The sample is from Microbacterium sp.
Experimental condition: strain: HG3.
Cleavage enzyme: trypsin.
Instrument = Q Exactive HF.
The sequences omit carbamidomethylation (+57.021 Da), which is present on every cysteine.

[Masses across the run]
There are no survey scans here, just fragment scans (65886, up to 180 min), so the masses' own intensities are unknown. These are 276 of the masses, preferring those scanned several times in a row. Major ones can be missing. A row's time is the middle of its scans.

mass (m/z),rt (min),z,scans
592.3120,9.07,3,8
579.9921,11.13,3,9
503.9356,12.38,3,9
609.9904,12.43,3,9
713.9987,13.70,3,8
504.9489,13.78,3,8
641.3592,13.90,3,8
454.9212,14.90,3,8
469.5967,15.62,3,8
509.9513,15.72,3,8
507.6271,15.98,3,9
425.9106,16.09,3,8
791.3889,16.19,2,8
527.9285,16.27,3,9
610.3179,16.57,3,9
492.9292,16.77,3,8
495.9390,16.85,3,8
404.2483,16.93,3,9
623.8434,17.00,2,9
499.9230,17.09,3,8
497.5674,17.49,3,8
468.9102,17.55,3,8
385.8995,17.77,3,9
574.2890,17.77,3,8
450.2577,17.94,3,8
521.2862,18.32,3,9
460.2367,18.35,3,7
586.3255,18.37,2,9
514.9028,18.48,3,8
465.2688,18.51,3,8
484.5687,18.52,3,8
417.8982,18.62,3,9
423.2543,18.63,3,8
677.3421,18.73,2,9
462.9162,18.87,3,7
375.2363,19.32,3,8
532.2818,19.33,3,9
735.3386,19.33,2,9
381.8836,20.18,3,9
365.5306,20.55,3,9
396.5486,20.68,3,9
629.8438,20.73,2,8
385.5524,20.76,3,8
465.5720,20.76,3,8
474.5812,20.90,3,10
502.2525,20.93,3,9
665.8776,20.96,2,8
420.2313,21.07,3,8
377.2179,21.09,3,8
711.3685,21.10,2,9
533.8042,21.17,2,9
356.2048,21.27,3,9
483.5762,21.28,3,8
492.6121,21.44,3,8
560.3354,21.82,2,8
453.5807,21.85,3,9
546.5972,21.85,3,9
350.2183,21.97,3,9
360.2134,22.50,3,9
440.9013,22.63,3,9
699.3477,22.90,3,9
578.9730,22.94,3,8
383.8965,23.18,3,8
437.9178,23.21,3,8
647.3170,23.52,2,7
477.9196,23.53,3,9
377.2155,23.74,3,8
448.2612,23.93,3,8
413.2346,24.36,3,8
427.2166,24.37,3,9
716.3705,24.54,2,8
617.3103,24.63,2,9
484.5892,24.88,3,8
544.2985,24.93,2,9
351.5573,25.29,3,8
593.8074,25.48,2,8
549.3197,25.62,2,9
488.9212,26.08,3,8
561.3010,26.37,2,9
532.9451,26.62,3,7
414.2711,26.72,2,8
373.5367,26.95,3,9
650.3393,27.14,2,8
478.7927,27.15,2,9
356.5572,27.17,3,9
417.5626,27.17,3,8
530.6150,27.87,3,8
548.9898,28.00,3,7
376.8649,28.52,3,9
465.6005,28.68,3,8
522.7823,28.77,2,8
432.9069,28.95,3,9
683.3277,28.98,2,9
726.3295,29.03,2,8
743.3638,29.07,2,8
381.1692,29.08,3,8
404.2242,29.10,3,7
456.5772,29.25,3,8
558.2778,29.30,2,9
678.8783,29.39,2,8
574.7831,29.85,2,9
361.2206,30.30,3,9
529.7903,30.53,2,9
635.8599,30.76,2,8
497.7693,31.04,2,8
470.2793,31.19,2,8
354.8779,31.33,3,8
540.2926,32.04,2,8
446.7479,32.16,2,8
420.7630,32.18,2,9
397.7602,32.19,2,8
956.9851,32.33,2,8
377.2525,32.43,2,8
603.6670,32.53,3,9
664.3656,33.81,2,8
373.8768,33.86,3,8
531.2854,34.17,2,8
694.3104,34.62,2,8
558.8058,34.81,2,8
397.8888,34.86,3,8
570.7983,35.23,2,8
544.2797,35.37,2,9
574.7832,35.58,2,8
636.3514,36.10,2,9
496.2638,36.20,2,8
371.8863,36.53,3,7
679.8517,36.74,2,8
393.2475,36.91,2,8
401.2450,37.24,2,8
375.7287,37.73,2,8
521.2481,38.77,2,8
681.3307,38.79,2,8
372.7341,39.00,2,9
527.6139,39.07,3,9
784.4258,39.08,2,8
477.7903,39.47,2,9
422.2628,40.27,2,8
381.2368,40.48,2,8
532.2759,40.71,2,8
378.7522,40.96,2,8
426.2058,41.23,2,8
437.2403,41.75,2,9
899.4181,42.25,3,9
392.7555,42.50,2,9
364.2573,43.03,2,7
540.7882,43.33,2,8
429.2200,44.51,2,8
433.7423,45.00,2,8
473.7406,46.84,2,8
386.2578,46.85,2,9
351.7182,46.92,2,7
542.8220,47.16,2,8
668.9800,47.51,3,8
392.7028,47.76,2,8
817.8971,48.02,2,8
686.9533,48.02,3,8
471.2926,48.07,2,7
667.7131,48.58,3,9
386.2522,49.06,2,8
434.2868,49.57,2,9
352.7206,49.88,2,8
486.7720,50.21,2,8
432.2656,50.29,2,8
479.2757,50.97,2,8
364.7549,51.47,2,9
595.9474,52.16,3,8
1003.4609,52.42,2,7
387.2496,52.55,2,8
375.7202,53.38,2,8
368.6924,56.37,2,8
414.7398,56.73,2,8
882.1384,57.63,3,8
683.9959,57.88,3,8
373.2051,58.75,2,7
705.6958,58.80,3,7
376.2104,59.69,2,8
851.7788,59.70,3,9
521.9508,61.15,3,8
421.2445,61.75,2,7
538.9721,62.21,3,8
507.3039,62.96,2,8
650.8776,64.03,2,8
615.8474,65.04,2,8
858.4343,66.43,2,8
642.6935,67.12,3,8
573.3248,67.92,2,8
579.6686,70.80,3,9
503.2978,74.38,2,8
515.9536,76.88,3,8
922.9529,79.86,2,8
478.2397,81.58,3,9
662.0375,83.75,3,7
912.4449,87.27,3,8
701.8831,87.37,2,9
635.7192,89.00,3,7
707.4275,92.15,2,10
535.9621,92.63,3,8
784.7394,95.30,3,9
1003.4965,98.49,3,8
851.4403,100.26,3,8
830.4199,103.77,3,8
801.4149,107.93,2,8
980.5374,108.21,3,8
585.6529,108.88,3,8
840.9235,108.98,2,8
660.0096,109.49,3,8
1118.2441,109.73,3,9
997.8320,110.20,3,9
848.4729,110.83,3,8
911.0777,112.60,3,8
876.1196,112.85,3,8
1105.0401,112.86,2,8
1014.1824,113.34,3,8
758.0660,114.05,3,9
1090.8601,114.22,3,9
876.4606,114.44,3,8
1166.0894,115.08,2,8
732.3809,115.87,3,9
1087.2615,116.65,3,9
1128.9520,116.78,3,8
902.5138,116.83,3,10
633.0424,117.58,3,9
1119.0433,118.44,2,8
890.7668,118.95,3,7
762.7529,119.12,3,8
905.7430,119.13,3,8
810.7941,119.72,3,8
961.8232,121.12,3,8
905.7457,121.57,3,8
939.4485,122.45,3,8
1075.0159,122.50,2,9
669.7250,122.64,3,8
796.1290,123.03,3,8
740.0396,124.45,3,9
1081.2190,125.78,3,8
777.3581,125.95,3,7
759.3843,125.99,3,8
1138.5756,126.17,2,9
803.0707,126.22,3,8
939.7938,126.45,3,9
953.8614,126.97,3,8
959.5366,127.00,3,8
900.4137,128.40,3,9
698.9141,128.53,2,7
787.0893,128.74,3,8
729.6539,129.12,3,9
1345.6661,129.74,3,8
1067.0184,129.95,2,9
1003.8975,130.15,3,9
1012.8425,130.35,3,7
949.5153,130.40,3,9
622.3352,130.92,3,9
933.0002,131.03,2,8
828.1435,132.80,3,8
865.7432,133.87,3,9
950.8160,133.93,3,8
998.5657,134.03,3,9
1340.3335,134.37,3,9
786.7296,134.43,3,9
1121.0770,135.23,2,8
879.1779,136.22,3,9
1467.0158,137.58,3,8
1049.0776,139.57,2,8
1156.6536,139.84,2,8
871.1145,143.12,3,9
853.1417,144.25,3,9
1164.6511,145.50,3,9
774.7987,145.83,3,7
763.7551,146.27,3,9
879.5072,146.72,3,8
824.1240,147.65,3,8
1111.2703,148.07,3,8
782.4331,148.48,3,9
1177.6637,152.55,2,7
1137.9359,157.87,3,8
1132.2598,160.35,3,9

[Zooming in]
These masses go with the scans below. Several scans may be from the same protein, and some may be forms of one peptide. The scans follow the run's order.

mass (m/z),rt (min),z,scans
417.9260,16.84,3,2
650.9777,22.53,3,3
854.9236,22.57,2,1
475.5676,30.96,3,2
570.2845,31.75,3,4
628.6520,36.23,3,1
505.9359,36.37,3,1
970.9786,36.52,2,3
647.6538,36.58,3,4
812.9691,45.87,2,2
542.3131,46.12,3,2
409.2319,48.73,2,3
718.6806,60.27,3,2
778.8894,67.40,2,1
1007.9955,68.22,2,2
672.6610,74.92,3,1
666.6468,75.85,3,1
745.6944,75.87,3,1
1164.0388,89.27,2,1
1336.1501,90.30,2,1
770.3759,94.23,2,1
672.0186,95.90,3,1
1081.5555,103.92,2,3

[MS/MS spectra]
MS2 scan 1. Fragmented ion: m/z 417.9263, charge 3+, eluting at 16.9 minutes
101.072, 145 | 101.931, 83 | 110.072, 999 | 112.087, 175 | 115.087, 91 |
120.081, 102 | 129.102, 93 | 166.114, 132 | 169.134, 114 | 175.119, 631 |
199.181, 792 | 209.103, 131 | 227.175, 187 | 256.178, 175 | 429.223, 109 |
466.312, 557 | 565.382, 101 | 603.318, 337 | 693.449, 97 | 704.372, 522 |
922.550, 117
Shortlist: {"RVPLVQLDRR": "99%"}
Explained peaks:
- 101.07: imm. Q
- 112.09: imm. R-NH3
- 120.08: b2-NH3^2
- 166.11: y2^2
- 175.12: y1
- 256.18: b2
- 429.22: y3-NH3
- 466.31: b4
- 565.38: b5
- 693.45: b6

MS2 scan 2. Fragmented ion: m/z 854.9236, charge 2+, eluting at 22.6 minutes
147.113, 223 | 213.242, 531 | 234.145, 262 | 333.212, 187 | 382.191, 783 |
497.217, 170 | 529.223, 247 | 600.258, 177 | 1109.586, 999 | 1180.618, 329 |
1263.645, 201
Shortlist: {"MIHM[Oxidation]APYTQSSIVSK": "90%"}
Source protein: Fe-S cluster assembly protein SufB (sufB, A0ACD4BAD8, Microbacterium maritypicum)
Explained peaks:
- 147.11: y1
- 234.15: y2
- 333.21: y3
- 382.19: b3
- 529.22: b4
- 600.26: b5
- 1109.59: y10
- 1180.62: y11

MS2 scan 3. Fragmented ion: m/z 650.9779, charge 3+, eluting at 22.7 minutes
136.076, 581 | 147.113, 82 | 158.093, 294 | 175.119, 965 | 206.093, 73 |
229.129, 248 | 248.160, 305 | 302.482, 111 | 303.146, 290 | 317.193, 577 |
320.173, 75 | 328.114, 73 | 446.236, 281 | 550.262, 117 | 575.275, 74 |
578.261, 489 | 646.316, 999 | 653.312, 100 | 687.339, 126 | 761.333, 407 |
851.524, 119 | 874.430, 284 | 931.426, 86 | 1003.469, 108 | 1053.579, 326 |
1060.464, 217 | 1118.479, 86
Shortlist: {"YREEVRDELDAEEAAR": "99%"}
Source protein: Uncharacterized protein (PWF71_11355, A0AAJ5SK50, Microbacterium maritypicum)
Explained peaks:
- 136.08: imm. Y
- 158.09: y1-NH3
- 175.12: y1
- 229.13: y2-NH3
- 303.15: b2-NH3
- 317.19: y3
- 320.17: b2
- 446.24: y4
- 550.26: a4
- 575.28: y5
- 578.26: b4
- 646.32: y6
- 653.31: b10^2
- 687.34: y12^2
- 761.33: y7
- 874.43: y8
- 931.43: b7-NH3
- 1003.47: y9
- 1060.46: b8-NH3
- 1118.48: y10

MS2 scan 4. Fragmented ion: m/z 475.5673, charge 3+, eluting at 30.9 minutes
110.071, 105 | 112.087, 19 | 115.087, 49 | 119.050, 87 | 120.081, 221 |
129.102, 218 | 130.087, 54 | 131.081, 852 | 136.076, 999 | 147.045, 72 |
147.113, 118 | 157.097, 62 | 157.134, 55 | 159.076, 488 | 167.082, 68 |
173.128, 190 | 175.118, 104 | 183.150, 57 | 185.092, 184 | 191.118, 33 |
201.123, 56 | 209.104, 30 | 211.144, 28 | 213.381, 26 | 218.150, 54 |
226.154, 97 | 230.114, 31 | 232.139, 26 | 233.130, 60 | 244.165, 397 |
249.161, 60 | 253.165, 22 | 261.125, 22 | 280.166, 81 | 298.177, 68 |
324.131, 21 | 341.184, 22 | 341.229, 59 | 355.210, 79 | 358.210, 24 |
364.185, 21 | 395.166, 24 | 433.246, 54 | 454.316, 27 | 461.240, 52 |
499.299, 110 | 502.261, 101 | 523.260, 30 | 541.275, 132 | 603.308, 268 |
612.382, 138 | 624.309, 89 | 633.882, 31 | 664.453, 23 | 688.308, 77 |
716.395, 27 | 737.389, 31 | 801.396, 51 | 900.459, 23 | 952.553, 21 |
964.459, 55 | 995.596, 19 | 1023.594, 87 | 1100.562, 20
Shortlist: {"YPSIYLM[Oxidation]GEHAK": "99%"}
Source protein: Fe-S cluster assembly protein SufB (sufB, A0ACD4BAD8, Microbacterium maritypicum)
Explained peaks:
- 110.07: imm. H
- 129.10: y1-H2O
- 130.09: y1-NH3
- 136.08: imm. Y
- 147.11: y1
- 201.12: y2-NH3
- 218.15: y2
- 233.13: a2
- 261.13: b2
- 280.17: internal PSI-H2O
- 298.18: internal PSI
- 324.13: internal GEH
- 355.21: y3
- 395.17: internal GEHA
- 433.25: a4
- 461.24: b4
- 523.26: y5-H2O
- 541.28: y5
- 624.31: b5
- 688.31: y6
- 737.39: b6
- 801.40: y7
- 900.46: y8-CH4SO
- 964.46: y8
Likely co-fragmented peptide: SAAIRIPITGSNPK [z=3] - b2 159.08, b3 230.11, y2 244.17, y3 358.21, b5 499.30, y5 502.26, y6 603.31, b6 612.38, y7 716.40

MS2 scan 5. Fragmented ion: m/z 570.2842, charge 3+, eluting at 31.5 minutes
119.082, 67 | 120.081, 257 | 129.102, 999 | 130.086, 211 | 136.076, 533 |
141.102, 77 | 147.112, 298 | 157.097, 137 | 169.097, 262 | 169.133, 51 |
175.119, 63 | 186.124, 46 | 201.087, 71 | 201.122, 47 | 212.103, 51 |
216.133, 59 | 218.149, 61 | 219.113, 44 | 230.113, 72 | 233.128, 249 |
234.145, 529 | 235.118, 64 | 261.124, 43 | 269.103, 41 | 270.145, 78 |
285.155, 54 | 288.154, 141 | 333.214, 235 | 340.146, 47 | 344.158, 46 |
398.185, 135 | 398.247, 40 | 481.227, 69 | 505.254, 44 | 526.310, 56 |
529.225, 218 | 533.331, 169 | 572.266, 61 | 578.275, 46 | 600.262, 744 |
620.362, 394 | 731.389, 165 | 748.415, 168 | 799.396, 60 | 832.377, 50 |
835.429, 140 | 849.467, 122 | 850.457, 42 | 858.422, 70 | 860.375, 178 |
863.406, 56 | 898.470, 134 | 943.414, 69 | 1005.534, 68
Same neutral mass as scan 2, at another charge, but 9 min later. A modification may sit on another residue here, which would move the fragments between the two sites. The peaks in common include scan 2's b4, b5, y1, y2 and y3.
Shortlist: {"M[Oxidation]IHMAPYTQSSIVSK": "98%"}
Source protein: Fe-S cluster assembly protein SufB (sufB, A0ACD4BAD8, Microbacterium maritypicum)
Explained peaks:
- 129.10: y1-H2O
- 130.09: y1-NH3
- 136.08: imm. Y
- 141.10: internal AP-CO
- 147.11: y1
- 169.10: internal AP
- 201.12: internal SI
- 212.10: internal TQ-H2O
- 216.13: y2-H2O
- 230.11: internal TQ
- 233.13: a2
- 234.15: y2
- 261.12: b2
- 270.15: internal SSI-H2O
- 288.15: internal SSI
- 333.21: y3
- 340.15: internal HMA
- 398.19: b3
- 529.23: b4
- 533.33: y5
- 572.27: a5
- 600.26: b5
- 620.36: y6
- 731.39: y7-NH3
- 748.42: y7
- 849.47: y8
- 860.38: b7
- 943.41: b8-H2O

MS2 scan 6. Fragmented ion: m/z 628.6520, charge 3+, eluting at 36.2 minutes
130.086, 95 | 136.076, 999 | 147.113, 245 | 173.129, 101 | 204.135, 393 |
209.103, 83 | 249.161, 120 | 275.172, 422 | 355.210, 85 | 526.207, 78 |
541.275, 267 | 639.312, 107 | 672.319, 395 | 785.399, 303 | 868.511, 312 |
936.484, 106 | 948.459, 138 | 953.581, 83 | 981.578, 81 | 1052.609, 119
Compared with scan 4, this peptide measures about 459.25 Da heavier. The peaks in common include that scan's y1, y3 and y5.
Shortlist: {"VTM[Oxidation]KYPSIYLMGEHAK": "90%"}
Source protein: Fe-S cluster assembly protein SufB (sufB, A0ACD4BAD8, Microbacterium maritypicum)
Explained peaks:
- 130.09: y1-NH3
- 136.08: imm. Y
- 147.11: y1
- 173.13: a2
- 209.10: internal HA
- 355.21: y3
- 541.28: y5
- 639.31: b5
- 672.32: y6
- 785.40: y7
- 936.48: b8
- 948.46: y8

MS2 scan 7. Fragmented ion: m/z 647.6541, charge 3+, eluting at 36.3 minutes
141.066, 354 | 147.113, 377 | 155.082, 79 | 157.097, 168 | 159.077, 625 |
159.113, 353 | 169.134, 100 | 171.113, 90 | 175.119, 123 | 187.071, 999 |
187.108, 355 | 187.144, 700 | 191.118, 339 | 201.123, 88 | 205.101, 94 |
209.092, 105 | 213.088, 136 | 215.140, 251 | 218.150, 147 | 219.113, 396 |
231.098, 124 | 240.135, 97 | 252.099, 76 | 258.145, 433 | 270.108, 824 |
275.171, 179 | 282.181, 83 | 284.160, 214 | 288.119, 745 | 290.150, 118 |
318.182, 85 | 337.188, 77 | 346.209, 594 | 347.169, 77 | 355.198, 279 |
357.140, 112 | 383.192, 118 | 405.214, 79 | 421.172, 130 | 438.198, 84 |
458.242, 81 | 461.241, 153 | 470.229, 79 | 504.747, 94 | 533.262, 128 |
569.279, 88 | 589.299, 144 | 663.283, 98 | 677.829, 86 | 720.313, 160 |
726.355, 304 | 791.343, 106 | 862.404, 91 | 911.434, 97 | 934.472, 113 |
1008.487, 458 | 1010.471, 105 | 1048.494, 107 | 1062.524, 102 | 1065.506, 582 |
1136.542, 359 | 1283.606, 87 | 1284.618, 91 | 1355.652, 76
Shortlist: {"GETLSVAFAGPGQHQDAGAK": "99%"}
Source protein: Fe-S cluster assembly protein SufB (sufB, A0ACD4BAD8, Microbacterium maritypicum)
Explained peaks:
- 147.11: y1
- 155.08: internal GP
- 159.08: a2
- 159.11: internal SV-CO
- 171.11: internal VA
- 187.07: b2
- 187.11: internal SV
- 187.14: internal TL-CO
- 191.12: internal AF-CO
- 201.12: y2-NH3
- 213.09: internal ET-H2O
- 215.14: internal TL
- 218.15: y2
- 219.11: internal AF
- 231.10: internal ET
- 258.15: y3-NH3
- 270.11: b3-H2O
- 275.17: y3
- 288.12: b3
- 290.15: internal AFA
- 318.18: internal VAF
- 346.21: y4
- 383.19: b4-H2O
- 405.21: internal SVAF
- 461.24: y5
- 470.23: b5-H2O
- 504.75: y10^2
- 533.26: y11^2
- 589.30: y6
- 663.28: internal PGQHQD
- 677.83: y14^2
- 726.36: y7
- 862.40: b18^2
- 911.43: y9
- 1008.49: y10
- 1065.51: y11
- 1136.54: y12
- 1283.61: y13
- 1284.62: y13 iso1

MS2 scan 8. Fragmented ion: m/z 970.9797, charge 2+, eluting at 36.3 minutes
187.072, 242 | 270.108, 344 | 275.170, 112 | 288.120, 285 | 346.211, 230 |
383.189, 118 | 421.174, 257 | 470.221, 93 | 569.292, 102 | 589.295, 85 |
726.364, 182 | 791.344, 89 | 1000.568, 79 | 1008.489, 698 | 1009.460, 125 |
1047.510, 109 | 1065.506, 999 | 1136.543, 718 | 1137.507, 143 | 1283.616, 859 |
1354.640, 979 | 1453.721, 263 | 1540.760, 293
The same neutral mass as scan 7, in a different charge state and at about the same time. The peaks in common include that scan's y3, y4, y6, y7, y10, y11, y12 and y13.
Shortlist: {"GETLSVAFAGPGQHQDAGAK": "99%"}
Source protein: Fe-S cluster assembly protein SufB (sufB, A0ACD4BAD8, Microbacterium maritypicum)
Explained peaks:
- 187.07: b2
- 270.11: b3-H2O
- 275.17: y3
- 288.12: b3
- 346.21: y4
- 383.19: b4-H2O
- 470.22: b5-H2O
- 569.29: b6-H2O
- 589.30: y6
- 726.36: y7
- 1008.49: y10
- 1047.51: y11-H2O
- 1065.51: y11
- 1136.54: y12
- 1283.62: y13
- 1354.64: y14
- 1453.72: y15
- 1540.76: y16

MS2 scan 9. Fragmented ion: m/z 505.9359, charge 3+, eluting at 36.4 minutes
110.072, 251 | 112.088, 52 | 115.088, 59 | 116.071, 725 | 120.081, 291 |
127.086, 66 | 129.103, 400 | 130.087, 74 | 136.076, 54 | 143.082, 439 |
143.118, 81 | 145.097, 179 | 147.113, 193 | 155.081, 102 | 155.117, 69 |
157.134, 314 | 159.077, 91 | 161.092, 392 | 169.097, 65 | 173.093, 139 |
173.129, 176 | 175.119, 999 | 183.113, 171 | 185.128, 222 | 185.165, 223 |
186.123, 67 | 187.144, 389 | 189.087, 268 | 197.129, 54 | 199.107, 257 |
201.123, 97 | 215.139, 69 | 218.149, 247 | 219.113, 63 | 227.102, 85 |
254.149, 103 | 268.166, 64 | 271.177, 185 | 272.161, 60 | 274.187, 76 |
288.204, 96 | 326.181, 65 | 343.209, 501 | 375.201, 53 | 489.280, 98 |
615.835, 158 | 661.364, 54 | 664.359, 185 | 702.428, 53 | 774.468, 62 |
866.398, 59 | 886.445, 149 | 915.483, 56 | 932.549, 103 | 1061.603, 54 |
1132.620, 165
Shortlist: {"STPEGARDFLVPAR": "90%"}
Source protein: Aspartate--tRNA ligase (aspS, A0ACD4B8C9, Microbacterium maritypicum)
Explained peaks:
- 112.09: imm. R-NH3
- 120.08: imm. F
- 161.09: a2
- 175.12: y1
- 189.09: b2
- 268.17: internal VPA
- 326.18: y3-NH3
- 343.21: y3
- 615.84: y11^2
- 664.36: y12^2
- 702.43: y6

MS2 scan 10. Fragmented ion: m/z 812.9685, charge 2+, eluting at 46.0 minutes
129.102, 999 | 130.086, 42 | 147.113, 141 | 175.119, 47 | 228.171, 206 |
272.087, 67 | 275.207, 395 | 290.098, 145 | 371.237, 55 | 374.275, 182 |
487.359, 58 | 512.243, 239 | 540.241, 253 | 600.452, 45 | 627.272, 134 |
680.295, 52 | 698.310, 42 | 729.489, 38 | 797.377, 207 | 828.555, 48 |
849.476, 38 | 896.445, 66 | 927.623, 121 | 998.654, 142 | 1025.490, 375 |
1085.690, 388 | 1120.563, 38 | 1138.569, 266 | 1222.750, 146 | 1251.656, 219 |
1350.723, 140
Shortlist: {"SDSLHSAVVEIIVKK": "99%"}
Source protein: Fe-S cluster assembly protein SufB (sufB, A0ACD4BAD8, Microbacterium maritypicum)
Explained peaks:
- 129.10: y1-H2O
- 130.09: y1-NH3
- 147.11: y1
- 228.17: internal VK
- 272.09: b3-H2O
- 275.21: y2
- 290.10: b3
- 374.28: y3
- 487.36: y4
- 512.24: a5
- 540.24: b5
- 627.27: b6
- 680.30: b7-H2O
- 698.31: b7
- 729.49: y6
- 797.38: b8
- 828.56: y7
- 896.45: b9
- 927.62: y8
- 998.65: y9
- 1025.49: b10
- 1085.69: y10
- 1120.56: b11-H2O
- 1138.57: b11
- 1222.75: y11
- 1251.66: b12
- 1350.72: b13

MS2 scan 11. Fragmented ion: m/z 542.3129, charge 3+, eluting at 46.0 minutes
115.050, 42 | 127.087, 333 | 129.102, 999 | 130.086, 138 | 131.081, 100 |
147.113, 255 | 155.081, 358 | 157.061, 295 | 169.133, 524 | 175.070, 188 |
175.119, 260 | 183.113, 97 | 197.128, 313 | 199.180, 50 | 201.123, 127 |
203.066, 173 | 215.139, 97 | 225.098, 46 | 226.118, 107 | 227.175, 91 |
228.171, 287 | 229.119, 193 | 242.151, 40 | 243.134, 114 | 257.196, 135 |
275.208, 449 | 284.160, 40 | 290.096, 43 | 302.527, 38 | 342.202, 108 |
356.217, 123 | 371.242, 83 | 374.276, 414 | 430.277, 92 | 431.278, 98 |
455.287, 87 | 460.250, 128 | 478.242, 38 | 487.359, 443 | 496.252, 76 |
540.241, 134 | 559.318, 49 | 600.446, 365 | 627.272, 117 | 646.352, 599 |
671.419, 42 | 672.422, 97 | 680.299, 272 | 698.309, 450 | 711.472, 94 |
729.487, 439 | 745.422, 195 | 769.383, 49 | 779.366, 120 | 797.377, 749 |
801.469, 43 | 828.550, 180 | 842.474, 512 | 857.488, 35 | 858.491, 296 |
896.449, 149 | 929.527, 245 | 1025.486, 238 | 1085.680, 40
The same neutral mass as scan 10, at another charge and at about the same time. The peaks in common include scan 10's b10, y1, y2, y3, y4, y6, y7 and y10.
Shortlist: {"SDSLHSAVVEIIVKK": "99%"}
Source protein: Fe-S cluster assembly protein SufB (sufB, A0ACD4BAD8, Microbacterium maritypicum)
Explained peaks:
- 129.10: y1-H2O
- 130.09: y1-NH3
- 147.11: y1
- 175.07: a2
- 183.11: internal SL-H2O
- 199.18: internal II-CO
- 201.12: internal SL
- 203.07: b2
- 215.14: internal EI-CO
- 225.10: internal HS
- 227.18: internal II
- 228.17: internal VK
- 229.12: internal VE
- 243.13: internal EI
- 257.20: y2-H2O
- 275.21: y2
- 290.10: b3
- 342.20: internal VEI
- 356.22: internal EII
- 374.28: y3
- 455.29: internal VEII
- 487.36: y4
- 540.24: b5
- 600.45: y5
- 627.27: b6
- 680.30: b7-H2O
- 698.31: b7
- 711.47: y6-H2O
- 729.49: y6
- 769.38: a8
- 779.37: b8-H2O
- 797.38: b8
- 828.55: y7
- 896.45: b9
- 1025.49: b10
- 1085.68: y10

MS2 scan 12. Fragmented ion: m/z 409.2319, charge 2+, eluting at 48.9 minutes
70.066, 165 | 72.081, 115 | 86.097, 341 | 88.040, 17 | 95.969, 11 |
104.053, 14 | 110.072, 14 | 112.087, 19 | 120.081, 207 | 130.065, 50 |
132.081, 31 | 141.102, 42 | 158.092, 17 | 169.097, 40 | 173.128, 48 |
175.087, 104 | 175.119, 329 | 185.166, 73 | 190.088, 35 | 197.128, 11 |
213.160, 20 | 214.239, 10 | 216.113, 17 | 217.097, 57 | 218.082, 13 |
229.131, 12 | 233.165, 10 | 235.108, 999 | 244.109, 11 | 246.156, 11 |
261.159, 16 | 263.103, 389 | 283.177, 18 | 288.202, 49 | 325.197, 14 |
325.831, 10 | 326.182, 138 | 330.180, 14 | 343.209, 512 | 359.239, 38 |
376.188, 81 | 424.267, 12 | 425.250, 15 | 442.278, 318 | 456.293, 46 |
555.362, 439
Shortlist: {"DFLVPAR": "99%"}
Source protein: Aspartate--tRNA ligase (aspS, A0ACD4B8C9, Microbacterium maritypicum)
Explained peaks:
- 70.07: imm. P
- 72.08: imm. V
- 86.10: imm. L/I
- 88.04: a1
- 112.09: imm. R-NH3
- 120.08: imm. F
- 141.10: internal PA-CO
- 158.09: y1-NH3
- 169.10: internal PA
- 175.12: y1
- 185.17: internal LV-CO
- 197.13: internal VP
- 213.16: internal LV
- 229.13: y2-NH3
- 233.17: internal FL-CO
- 235.11: a2
- 246.16: y2
- 261.16: internal FL
- 263.10: b2
- 325.20: y3-H2O
- 326.18: y3-NH3
- 343.21: y3
- 376.19: b3
- 424.27: y4-H2O
- 425.25: y4-NH3
- 442.28: y4
- 555.36: y5

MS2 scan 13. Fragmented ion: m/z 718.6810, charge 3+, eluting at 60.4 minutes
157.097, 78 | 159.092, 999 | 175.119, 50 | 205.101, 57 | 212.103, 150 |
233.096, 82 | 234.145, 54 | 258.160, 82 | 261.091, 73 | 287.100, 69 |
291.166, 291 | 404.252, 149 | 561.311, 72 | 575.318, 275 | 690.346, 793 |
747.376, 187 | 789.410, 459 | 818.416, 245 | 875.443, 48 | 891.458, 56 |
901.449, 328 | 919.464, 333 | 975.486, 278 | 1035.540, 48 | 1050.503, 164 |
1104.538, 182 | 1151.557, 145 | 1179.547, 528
Shortlist: {"RAVAYEGATMEWVDGNIGSK": "99%"}
Source protein: Fe-S cluster assembly protein SufB (sufB, A0ACD4BAD8, Microbacterium maritypicum)
Explained peaks:
- 159.09: imm. W
- 205.10: internal TM-CO
- 233.10: internal TM
- 234.15: y2
- 261.09: internal ME
- 287.10: internal DGN
- 291.17: y3
- 404.25: y4
- 561.31: b5
- 575.32: y6
- 747.38: b7
- 789.41: y8
- 818.42: b8
- 901.45: b9-H2O
- 919.46: b9
- 975.49: y9
- 1050.50: b10
- 1104.54: y10
- 1151.56: a11
- 1179.55: b11

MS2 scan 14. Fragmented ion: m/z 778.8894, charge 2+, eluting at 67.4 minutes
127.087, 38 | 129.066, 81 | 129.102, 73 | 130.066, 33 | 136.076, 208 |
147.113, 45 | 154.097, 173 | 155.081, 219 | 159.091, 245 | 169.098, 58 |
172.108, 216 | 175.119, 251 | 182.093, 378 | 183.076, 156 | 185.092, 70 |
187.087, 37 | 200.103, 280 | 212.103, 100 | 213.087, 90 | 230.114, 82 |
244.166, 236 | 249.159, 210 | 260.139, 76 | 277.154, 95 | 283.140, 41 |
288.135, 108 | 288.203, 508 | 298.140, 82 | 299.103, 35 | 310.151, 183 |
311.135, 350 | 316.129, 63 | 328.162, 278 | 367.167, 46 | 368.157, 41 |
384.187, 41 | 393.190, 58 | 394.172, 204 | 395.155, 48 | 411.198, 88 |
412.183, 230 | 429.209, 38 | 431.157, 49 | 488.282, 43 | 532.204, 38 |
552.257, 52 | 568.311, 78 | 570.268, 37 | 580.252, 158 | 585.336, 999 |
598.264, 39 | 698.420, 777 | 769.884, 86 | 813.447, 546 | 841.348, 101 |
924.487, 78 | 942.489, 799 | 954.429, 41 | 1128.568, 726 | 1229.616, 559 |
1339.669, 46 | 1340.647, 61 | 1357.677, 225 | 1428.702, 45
Shortlist: {"QAQTWEDLPAEIR": "99%"}
Source protein: Fe-S cluster assembly protein SufB (sufB, A0ACD4BAD8, Microbacterium maritypicum)
Explained peaks:
- 159.09: imm. W
- 169.10: internal PA
- 172.11: a2
- 175.12: y1
- 182.09: b2-H2O
- 183.08: b2-NH3
- 200.10: b2
- 212.10: internal QT-H2O
- 230.11: internal QT
- 260.14: internal TW-CO
- 288.14: internal TW
- 288.20: y2
- 298.14: internal PAE
- 310.15: b3-H2O
- 311.14: b3-NH3
- 316.13: internal WE
- 328.16: b3
- 411.20: b4-H2O
- 412.18: b4-NH3
- 429.21: b4
- 431.16: internal WED
- 488.28: y4
- 532.20: internal TWED
- 568.31: y5-NH3
- 585.34: y5
- 598.26: b5-NH3
- 698.42: y6
- 769.88: prec-H2O^2
- 813.45: y7
- 841.35: b7-H2O
- 924.49: y8-H2O
- 942.49: y8
- 954.43: b8-H2O
- 1128.57: y9
- 1229.62: y10
- 1339.67: y11-H2O
- 1340.65: y11-NH3
- 1357.68: y11
- 1428.70: y12

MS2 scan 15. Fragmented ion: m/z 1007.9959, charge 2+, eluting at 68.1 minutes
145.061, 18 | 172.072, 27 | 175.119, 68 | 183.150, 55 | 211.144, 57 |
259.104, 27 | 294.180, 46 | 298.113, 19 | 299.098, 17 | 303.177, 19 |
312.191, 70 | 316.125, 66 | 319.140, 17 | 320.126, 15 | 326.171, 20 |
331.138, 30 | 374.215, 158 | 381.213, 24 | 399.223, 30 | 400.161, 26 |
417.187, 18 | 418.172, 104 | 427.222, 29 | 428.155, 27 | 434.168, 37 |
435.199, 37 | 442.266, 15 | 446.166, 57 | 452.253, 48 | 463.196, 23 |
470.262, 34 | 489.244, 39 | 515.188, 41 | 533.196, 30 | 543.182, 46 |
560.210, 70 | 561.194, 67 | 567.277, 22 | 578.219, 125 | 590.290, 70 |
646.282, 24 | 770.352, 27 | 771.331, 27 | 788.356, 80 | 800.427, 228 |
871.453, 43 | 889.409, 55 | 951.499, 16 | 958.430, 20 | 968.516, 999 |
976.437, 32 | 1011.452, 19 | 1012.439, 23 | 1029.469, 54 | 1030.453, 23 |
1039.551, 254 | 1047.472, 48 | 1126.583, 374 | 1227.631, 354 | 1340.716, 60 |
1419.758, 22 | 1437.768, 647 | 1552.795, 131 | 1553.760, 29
Shortlist: {"SGNGFDPLTSAPAPITDAQR": "99%"}
Source protein: Aspartate--tRNA ligase (aspS, A0ACD4B8C9, Microbacterium maritypicum)
Explained peaks:
- 145.06: b2
- 172.07: internal GN
- 175.12: y1
- 183.15: internal PL-CO
- 211.14: internal PL
- 259.10: b3
- 294.18: internal PLT-H2O
- 298.11: b4-H2O
- 299.10: b4-NH3
- 303.18: y2
- 312.19: internal PLT
- 316.13: b4
- 319.14: internal NGF
- 320.13: internal GFD
- 326.17: internal DPL
- 374.22: y3
- 399.22: internal PLTS
- 427.22: internal DPLT
- 434.17: internal NGFD
- 435.20: a5
- 446.17: b5-NH3
- 463.20: b5
- 470.26: internal PLTSA
- 489.24: y4
- 560.21: b6-H2O
- 561.19: b6-NH3
- 578.22: b6
- 590.29: y5
- 770.35: b8-H2O
- 771.33: b8-NH3
- 788.36: b8
- 800.43: y7
- 889.41: b9
- 958.43: b10-H2O
- 968.52: y9
- 976.44: b10
- 1029.47: b11-H2O
- 1030.45: b11-NH3
- 1039.55: y10
- 1047.47: b11
- 1126.58: y11
- 1227.63: y12
- 1340.72: y13
- 1419.76: y14-H2O
- 1437.77: y14
- 1552.80: y15

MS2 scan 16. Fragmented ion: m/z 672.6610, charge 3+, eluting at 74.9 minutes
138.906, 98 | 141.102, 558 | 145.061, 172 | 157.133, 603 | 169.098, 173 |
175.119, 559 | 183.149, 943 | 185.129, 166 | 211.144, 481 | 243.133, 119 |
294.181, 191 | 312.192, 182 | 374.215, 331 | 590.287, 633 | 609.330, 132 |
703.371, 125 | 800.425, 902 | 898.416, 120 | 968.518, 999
Relative to scan 15, the neutral mass is about 0.98 Da heavier. Recurring here: that scan's b2, y1, y3, y5, y7 and y9.
Shortlist: {"SGN[Deamidated]GFDPLTSAPAPITDAQR": "90%"}
Source protein: Aspartate--tRNA ligase (aspS, A0ACD4B8C9, Microbacterium maritypicum)
Explained peaks:
- 141.10: internal AP-CO
- 145.06: b2
- 169.10: internal AP
- 175.12: y1
- 183.15: internal PL-CO
- 211.14: internal PL
- 294.18: internal PLT-H2O
- 312.19: internal PLT
- 374.22: y3
- 590.29: y5
- 703.37: y6
- 800.43: y7
- 968.52: y9

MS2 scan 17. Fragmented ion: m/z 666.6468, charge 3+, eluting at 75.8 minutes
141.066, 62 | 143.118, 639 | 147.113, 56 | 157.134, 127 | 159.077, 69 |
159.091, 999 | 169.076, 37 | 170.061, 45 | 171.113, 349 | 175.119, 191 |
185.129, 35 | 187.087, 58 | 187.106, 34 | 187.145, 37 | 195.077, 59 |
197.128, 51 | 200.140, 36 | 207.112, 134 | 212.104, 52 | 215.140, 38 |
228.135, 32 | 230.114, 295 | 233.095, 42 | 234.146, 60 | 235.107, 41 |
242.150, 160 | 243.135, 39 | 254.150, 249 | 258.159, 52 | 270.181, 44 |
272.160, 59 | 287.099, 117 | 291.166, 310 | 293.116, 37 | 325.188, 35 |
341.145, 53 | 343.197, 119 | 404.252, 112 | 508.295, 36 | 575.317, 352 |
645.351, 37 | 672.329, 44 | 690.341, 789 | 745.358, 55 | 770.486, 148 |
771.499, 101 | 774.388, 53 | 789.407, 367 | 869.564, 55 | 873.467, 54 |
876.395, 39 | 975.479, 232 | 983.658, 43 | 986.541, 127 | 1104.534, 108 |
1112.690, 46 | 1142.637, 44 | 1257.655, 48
Compared with scan 13, this peptide measures about 156.10 Da lighter. The peaks in common include scan 13's y2, y3, y4, y6, y8 and y10.
Shortlist: {"AVAYEGATMEWVDGNIGSK": "99%"}
Source protein: Fe-S cluster assembly protein SufB (sufB, A0ACD4BAD8, Microbacterium maritypicum)
Explained peaks:
- 143.12: a2
- 147.11: y1
- 159.09: imm. W
- 171.11: b2
- 200.14: internal NI-CO
- 207.11: internal AY-CO
- 228.14: internal NI
- 233.10: internal TM
- 234.15: y2
- 235.11: internal AY
- 242.15: b3
- 287.10: internal DGN
- 291.17: y3
- 293.12: internal YE
- 404.25: y4
- 575.32: y6
- 672.33: y7-H2O
- 690.34: y7
- 745.36: b8-H2O
- 789.41: y8
- 876.40: b9-H2O
- 1104.53: y10
Likely co-fragmented peptide: TQIGVLEDGVLVEHYVAR [z=3] - y1 175.12, b2 230.11, b3 343.20, y5 645.35, y6 774.39, y8 986.54, y10 1142.64, y11 1257.66

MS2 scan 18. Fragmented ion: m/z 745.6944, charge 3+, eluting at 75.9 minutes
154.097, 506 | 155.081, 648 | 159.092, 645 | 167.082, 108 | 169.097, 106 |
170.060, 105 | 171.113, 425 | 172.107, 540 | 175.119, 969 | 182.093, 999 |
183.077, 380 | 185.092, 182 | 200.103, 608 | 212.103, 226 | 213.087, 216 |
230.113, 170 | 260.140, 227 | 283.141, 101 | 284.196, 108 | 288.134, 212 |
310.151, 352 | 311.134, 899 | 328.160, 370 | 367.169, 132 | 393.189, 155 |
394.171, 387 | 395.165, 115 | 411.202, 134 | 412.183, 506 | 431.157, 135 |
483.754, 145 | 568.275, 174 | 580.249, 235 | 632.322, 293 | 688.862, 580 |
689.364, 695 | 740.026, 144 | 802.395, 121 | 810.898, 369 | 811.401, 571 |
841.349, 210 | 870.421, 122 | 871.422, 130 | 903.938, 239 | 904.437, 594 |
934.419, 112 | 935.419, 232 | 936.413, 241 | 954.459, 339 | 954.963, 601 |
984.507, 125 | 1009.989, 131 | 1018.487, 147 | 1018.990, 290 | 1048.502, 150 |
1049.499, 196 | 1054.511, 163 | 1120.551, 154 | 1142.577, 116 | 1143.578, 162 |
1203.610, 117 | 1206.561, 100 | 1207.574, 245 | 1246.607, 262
Relative to scan 14, this peptide measures about 678.30 Da heavier. Recurring here: that scan's b2, b3 and y1.
Shortlist: {"QAQTWEDLPAEIRETYER": "99%"}
Source protein: Fe-S cluster assembly protein SufB (sufB, A0ACD4BAD8, Microbacterium maritypicum)
Explained peaks:
- 159.09: imm. W
- 169.10: internal PA
- 172.11: a2
- 175.12: y1
- 182.09: b2-H2O
- 183.08: b2-NH3
- 200.10: b2
- 212.10: internal QT-H2O
- 230.11: internal QT
- 260.14: internal TW-CO
- 288.13: internal TW
- 310.15: b3-H2O
- 311.13: b3-NH3
- 328.16: b3
- 411.20: b4-H2O
- 412.18: b4-NH3
- 431.16: internal WED
- 483.75: y7^2
- 568.28: y4
- 632.32: y10^2
- 688.86: y11^2
- 689.36: y11^2 iso1
- 740.03: prec-NH3^3
- 802.40: y13-NH3^2
- 810.90: y13^2
- 811.40: y13^2 iso1
- 841.35: b7-H2O
- 903.94: y14^2
- 954.46: y15^2
- 954.96: y15^2 iso1
- 1009.99: y16-NH3^2
- 1018.49: y16^2
- 1018.99: y16^2 iso1
- 1246.61: y10-NH3

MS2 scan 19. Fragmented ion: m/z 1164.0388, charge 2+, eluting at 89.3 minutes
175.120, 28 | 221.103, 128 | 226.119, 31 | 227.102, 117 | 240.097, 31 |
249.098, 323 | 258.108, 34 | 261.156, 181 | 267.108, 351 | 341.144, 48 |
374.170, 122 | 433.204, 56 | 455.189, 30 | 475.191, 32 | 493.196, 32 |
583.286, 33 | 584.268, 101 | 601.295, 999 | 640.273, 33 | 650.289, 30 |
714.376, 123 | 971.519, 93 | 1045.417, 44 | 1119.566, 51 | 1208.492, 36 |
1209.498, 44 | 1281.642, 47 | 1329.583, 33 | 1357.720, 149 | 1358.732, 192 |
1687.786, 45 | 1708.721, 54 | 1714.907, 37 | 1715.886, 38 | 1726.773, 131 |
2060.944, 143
Shortlist: {"EHPEFFEEYFGTVIPAGDNK isolated at M+1": "99%"}
Source protein: Fe-S cluster assembly protein SufB (sufB, A0ACD4BAD8, Microbacterium maritypicum)
Explained peaks:
- 226.12: internal PAG
- 227.10: internal PE
- 249.10: b2-H2O
- 261.16: y2
- 267.11: b2
- 341.14: internal PAGD
- 374.17: internal PEF
- 433.20: y4
- 455.19: internal PAGDN
- 475.19: b4-H2O
- 583.29: y6-H2O
- 584.27: y6-NH3
- 601.30: y6
- 640.27: b5
- 714.38: y7
- 971.52: y10
- 1045.42: b8
- 1208.49: b9
- 1209.50: b9 iso1
- 1281.64: y12

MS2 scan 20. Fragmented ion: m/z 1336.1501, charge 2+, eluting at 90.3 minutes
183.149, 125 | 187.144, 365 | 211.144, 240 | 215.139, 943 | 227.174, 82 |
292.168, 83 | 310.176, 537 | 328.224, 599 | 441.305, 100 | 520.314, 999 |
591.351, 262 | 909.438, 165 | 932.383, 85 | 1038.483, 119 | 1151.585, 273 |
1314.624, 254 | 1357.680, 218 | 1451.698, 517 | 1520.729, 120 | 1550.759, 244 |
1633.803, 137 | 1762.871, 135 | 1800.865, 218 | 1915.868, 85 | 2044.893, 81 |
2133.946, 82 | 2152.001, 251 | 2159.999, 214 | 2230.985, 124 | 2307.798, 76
Shortlist: {"TLIIADEDSYVHYIEGCTAPIYK": "99%"}
Source protein: Fe-S cluster assembly protein SufB (sufB, A0ACD4BAD8, Microbacterium maritypicum)
Explained peaks:
- 183.15: internal PI-CO
- 187.14: a2
- 211.14: internal PI
- 215.14: b2
- 227.17: internal LI
- 292.17: y2-H2O
- 310.18: y2
- 328.22: b3
- 441.31: b4
- 520.31: y4
- 591.35: y5
- 909.44: y8
- 1038.48: y9
- 1151.59: y10
- 1314.62: y11
- 1357.68: b12
- 1451.70: y12
- 1520.73: b13
- 1550.76: y13
- 1633.80: b14
- 1762.87: b15
- 1800.87: y15
- 1915.87: y16
- 2044.89: y17
- 2133.95: b19-H2O
- 2152.00: b19
- 2160.00: y18
- 2230.99: y19

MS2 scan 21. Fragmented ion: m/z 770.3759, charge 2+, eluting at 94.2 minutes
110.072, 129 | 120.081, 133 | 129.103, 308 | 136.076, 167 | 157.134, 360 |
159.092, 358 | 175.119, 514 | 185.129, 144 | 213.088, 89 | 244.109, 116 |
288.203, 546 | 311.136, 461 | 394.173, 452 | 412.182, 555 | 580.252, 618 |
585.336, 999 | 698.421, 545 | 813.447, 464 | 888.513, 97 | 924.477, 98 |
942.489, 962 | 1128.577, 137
Relative to scan 14, the neutral mass is about 17.03 Da lighter. Recurring here: scan 14's y1, y2, y5, y6, y7, y8 and y9. Shifted by that mass: that scan's b3 to 311.14, b4 to 412.18.
Shortlist: {"[Gln->pyro-Glu]-QAQTWEDLPAEIR": "99%"}
Source protein: Fe-S cluster assembly protein SufB (sufB, A0ACD4BAD8, Microbacterium maritypicum)
Explained peaks:
- 159.09: imm. W
- 175.12: y1
- 288.20: y2
- 311.14: b3
- 394.17: b4-H2O
- 412.18: b4
- 580.25: b5-H2O
- 585.34: y5
- 698.42: y6
- 813.45: y7
- 924.48: y8-H2O
- 942.49: y8
- 1128.58: y9

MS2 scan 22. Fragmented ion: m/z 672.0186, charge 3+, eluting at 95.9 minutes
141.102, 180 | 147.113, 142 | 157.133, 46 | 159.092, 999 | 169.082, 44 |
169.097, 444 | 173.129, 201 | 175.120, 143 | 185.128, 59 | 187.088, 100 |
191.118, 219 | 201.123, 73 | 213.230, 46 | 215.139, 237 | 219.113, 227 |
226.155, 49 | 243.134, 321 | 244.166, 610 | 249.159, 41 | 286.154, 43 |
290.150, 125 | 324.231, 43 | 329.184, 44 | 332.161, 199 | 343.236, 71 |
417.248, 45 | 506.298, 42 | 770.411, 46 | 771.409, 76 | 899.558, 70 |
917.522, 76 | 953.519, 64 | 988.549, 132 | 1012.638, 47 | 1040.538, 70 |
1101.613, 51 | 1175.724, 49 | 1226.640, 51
Shortlist: {"FAALNTAVWSGGSFVYVPK": "99%"}
Source protein: Fe-S cluster assembly protein SufB (sufB, A0ACD4BAD8, Microbacterium maritypicum)
Explained peaks:
- 147.11: y1
- 157.13: internal AL-CO
- 159.09: imm. W
- 185.13: internal AL
- 191.12: a2
- 219.11: b2
- 226.16: y2-H2O
- 244.17: y2
- 286.15: internal VW
- 290.15: b3
- 329.18: internal LNT
- 343.24: y3
- 506.30: y4
- 770.41: b8-H2O
- 771.41: b8-NH3
- 953.52: y9
- 1040.54: y10
- 1226.64: y11

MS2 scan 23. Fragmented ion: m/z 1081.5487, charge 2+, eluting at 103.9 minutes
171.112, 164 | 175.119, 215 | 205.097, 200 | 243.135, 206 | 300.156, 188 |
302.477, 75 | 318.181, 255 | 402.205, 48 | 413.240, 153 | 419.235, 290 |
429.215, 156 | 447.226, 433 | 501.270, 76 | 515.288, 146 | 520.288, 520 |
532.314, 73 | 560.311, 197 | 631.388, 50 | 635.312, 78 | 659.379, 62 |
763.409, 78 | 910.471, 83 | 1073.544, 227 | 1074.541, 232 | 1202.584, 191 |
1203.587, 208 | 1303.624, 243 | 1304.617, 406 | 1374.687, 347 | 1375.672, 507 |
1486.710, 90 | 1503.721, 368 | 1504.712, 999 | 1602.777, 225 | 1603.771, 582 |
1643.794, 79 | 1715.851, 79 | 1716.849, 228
Shortlist: {"FGLELVEATEYFKDTPFR": "99%"}
Source protein: Aspartate--tRNA ligase (aspS, A0ACD4B8C9, Microbacterium maritypicum)
Explained peaks:
- 171.11: internal GL
- 175.12: y1
- 205.10: b2
- 243.14: internal LE
- 300.16: internal GLE
- 318.18: b3
- 413.24: internal GLEL
- 419.24: y3
- 429.22: b4-H2O
- 447.23: b4
- 520.29: y4
- 532.31: a5
- 560.31: b5
- 635.31: y5
- 659.38: b6
- 763.41: y6
- 910.47: y7
- 1073.54: y8
- 1074.54: y8 iso1
- 1202.58: y9
- 1203.59: y9 iso1
- 1303.62: y10
- 1374.69: y11
- 1486.71: y12-NH3
- 1503.72: y12
- 1602.78: y13
- 1715.85: y14

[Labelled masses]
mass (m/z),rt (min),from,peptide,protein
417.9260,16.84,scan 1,RVPLVQLDRR,-
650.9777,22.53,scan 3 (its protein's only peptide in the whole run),YREEVRDELDAEEAAR,Uncharacterized protein (A0AAJ5SK50) (rests on one peptide)
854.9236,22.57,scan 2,MIHM[Oxidation]APYTQSSIVSK,sufB
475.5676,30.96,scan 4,YPSIYLM[Oxidation]GEHAK,sufB
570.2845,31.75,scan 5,M[Oxidation]IHMAPYTQSSIVSK,sufB
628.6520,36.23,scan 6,VTM[Oxidation]KYPSIYLMGEHAK,sufB
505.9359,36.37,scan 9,STPEGARDFLVPAR,aspS
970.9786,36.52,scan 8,GETLSVAFAGPGQHQDAGAK,sufB
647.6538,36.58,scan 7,GETLSVAFAGPGQHQDAGAK,sufB
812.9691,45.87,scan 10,SDSLHSAVVEIIVKK,sufB
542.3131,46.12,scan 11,SDSLHSAVVEIIVKK,sufB
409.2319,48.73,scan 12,DFLVPAR,aspS
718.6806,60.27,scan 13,RAVAYEGATMEWVDGNIGSK,sufB
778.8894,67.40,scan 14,QAQTWEDLPAEIR,sufB
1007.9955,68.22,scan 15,SGNGFDPLTSAPAPITDAQR,aspS
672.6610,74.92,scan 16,SGN[Deamidated]GFDPLTSAPAPITDAQR,aspS
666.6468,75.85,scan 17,AVAYEGATMEWVDGNIGSK,sufB
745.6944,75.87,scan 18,QAQTWEDLPAEIRETYER,sufB
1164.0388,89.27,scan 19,EHPEFFEEYFGTVIPAGDNK isolated at M+1,sufB
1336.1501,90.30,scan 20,TLIIADEDSYVHYIEGCTAPIYK,sufB
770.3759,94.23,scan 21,[Gln->pyro-Glu]-QAQTWEDLPAEIR,sufB
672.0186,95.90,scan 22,FAALNTAVWSGGSFVYVPK,sufB
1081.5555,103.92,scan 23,FGLELVEATEYFKDTPFR,aspS

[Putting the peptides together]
- Scans 2, 4, 5, 6, 7, 8, 10, 11, 13, 14, 17, 18, 19, 20, 21 and 22: 12 peptides of Fe-S cluster assembly protein SufB (sufB, A0ACD4BAD8, Microbacterium maritypicum). These scans cover residues 94-111, 159-197, 222-259 and 282-352 of its 472 residues.
- Scans 9, 12, 15, 16 and 23: 4 peptides of Aspartate--tRNA ligase (aspS, A0ACD4B8C9, Microbacterium maritypicum). These scans cover residues 170-183, 290-307 and 560-579 of its 593 residues.